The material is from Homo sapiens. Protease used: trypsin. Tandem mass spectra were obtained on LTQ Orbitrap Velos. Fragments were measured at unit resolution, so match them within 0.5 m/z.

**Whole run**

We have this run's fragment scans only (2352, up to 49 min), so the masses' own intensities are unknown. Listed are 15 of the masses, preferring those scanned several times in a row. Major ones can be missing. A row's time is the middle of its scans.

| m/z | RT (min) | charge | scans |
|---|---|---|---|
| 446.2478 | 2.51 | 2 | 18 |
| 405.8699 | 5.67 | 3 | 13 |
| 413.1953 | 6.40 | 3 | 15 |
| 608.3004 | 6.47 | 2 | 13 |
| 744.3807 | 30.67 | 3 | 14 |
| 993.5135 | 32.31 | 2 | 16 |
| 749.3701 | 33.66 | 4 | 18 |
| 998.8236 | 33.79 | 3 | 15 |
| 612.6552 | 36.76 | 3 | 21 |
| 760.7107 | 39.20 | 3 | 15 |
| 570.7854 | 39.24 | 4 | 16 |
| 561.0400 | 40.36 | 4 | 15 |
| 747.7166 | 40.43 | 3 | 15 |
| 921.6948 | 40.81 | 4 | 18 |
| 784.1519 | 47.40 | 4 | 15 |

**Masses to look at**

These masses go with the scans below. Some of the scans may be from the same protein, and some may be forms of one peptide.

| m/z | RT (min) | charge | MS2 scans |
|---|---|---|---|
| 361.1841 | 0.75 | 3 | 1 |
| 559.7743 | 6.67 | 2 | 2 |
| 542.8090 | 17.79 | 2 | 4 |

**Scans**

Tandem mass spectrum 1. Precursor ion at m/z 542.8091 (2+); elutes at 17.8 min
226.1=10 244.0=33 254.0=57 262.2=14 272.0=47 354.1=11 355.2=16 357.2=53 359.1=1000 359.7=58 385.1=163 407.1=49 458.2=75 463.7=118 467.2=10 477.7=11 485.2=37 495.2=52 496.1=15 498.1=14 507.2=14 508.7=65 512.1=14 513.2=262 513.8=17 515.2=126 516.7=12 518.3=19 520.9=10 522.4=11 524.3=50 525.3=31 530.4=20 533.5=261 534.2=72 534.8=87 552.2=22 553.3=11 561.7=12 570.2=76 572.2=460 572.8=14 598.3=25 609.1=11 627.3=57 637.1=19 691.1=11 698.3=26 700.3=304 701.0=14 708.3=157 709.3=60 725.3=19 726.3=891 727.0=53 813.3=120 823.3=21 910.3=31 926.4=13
Best match: QLDRNTLPK
Match probability: 50%
Other contenders: other, 50%
Protein: Neuron navigator 3 (NAV3, Q8IVL0), if the peptide is right
Matched peaks:
226.1=10 [?] 244.0=33 [y2] 254.0=57 [?] 262.2=14 [?] 272.0=47 [?] 354.1=11 [?] 355.2=16 [?] 357.2=53 [?] 359.1=1000 [?] 359.7=58 [?] 385.1=163 [?] 407.1=49 [?] 458.2=75 [y4] 463.7=118 [?] 467.2=10 [?] 477.7=11 [?] 485.2=37 [a4] 495.2=52 [b4-H2O] 496.1=15 [?] 498.1=14 [?] 507.2=14 [?] 508.7=65 [?] 512.1=14 [?] 513.2=262 [b4] 513.8=17 [?] 515.2=126 [?] 516.7=12 [?] 518.3=19 [?] 520.9=10 [?] 522.4=11 [?] 524.3=50 [?] 525.3=31 [?] 530.4=20 [?] 533.5=261 [parent-H2O++] 534.2=72 [?] 534.8=87 [?] 552.2=22 [?] 553.3=11 [?] 561.7=12 [?] 570.2=76 [?] 572.2=460 [y5] 572.8=14 [?] 598.3=25 [?] 609.1=11 [?] 627.3=57 [b5] 637.1=19 [?] 691.1=11 [?] 698.3=26 [?] 700.3=304 [a6] 701.0=14 [?] 708.3=157 [?] 709.3=60 [?] 725.3=19 [?] 726.3=891 [?] 727.0=53 [?] 813.3=120 [a7] 823.3=21 [b7-H2O] 910.3=31 [?] 926.4=13 [?]

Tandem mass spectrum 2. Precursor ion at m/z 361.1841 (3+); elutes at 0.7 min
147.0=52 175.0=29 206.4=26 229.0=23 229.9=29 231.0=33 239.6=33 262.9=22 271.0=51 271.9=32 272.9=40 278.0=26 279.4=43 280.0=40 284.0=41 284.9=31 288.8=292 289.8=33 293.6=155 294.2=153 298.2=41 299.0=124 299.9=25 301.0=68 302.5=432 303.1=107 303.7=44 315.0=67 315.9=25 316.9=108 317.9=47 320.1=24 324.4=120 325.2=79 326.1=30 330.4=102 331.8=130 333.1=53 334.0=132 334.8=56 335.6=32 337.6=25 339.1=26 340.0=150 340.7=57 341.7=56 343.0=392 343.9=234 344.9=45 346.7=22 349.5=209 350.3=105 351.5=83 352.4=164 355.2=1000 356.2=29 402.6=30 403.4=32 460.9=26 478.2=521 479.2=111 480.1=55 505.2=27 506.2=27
Best match: M[Oxidation]KQTVEAMK
Match probability: 95%
Protein: Inter-alpha-trypsin inhibitor heavy chain H2 (ITIH2, P19823)
Matched peaks:
147.0=52 [?] 175.0=29 [?] 206.4=26 [?] 229.0=23 [?] 229.9=29 [?] 231.0=33 [?] 239.6=33 [?] 262.9=22 [?] 271.0=51 [?] 271.9=32 [?] 272.9=40 [?] 278.0=26 [?] 279.4=43 [?] 280.0=40 [?] 284.0=41 [?] 284.9=31 [?] 288.8=292 [?] 289.8=33 [?] 293.6=155 [?] 294.2=153 [?] 298.2=41 [?] 299.0=124 [?] 299.9=25 [?] 301.0=68 [?] 302.5=432 [b5++] 303.1=107 [?] 303.7=44 [?] 315.0=67 [?] 315.9=25 [?] 316.9=108 [?] 317.9=47 [?] 320.1=24 [?] 324.4=120 [?] 325.2=79 [?] 326.1=30 [?] 330.4=102 [?] 331.8=130 [?] 333.1=53 [?] 334.0=132 [?] 334.8=56 [?] 335.6=32 [?] 337.6=25 [?] 339.1=26 [?] 340.0=150 [y6++] 340.7=57 [?] 341.7=56 [?] 343.0=392 [?] 343.9=234 [?] 344.9=45 [?] 346.7=22 [?] 349.5=209 [?] 350.3=105 [?] 351.5=83 [?] 352.4=164 [?] 355.2=1000 [parent-H2O+++] 356.2=29 [?] 402.6=30 [?] 403.4=32 [?] 460.9=26 [?] 478.2=521 [y4] 479.2=111 [y4 13C] 480.1=55 [?] 505.2=27 [b4] 506.2=27 [?]

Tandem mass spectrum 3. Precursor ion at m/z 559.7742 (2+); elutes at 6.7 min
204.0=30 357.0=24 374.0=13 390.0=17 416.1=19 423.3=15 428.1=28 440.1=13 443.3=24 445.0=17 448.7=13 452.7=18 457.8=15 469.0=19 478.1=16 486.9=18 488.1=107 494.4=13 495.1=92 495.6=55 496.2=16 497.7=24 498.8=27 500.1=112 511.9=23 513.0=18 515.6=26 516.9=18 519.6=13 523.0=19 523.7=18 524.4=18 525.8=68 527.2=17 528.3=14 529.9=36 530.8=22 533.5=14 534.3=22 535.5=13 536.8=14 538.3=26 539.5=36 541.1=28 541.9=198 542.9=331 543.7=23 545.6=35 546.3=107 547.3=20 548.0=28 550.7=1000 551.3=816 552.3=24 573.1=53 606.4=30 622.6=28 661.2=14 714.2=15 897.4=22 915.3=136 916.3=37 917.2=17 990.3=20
Best match: not identified

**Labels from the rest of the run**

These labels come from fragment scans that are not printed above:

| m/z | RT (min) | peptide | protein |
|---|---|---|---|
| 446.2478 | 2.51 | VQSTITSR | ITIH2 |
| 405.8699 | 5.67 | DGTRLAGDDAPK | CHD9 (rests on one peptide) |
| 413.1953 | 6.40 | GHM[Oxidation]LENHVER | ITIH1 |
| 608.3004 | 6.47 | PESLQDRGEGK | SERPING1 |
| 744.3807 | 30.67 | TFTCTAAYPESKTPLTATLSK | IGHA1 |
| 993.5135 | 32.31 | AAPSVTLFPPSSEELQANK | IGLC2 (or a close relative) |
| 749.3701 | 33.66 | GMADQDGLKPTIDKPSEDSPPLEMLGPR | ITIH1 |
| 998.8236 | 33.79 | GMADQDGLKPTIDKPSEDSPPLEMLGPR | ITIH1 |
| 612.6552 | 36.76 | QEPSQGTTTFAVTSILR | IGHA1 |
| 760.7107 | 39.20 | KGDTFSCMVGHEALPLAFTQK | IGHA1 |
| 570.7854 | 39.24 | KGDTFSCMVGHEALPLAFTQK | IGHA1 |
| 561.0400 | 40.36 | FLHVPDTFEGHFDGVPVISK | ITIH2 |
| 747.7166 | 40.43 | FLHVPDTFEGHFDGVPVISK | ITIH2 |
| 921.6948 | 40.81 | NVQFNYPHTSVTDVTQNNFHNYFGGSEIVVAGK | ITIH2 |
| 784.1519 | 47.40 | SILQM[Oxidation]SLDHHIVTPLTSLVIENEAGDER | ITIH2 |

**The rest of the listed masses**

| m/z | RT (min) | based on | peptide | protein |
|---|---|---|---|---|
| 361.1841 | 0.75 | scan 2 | M[Oxidation]KQTVEAMK | ITIH2 |
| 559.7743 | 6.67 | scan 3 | not assigned | - |
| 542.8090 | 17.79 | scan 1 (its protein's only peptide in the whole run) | QLDRNTLPK (uncertain) | NAV3, if the peptide is right (rests on one peptide) |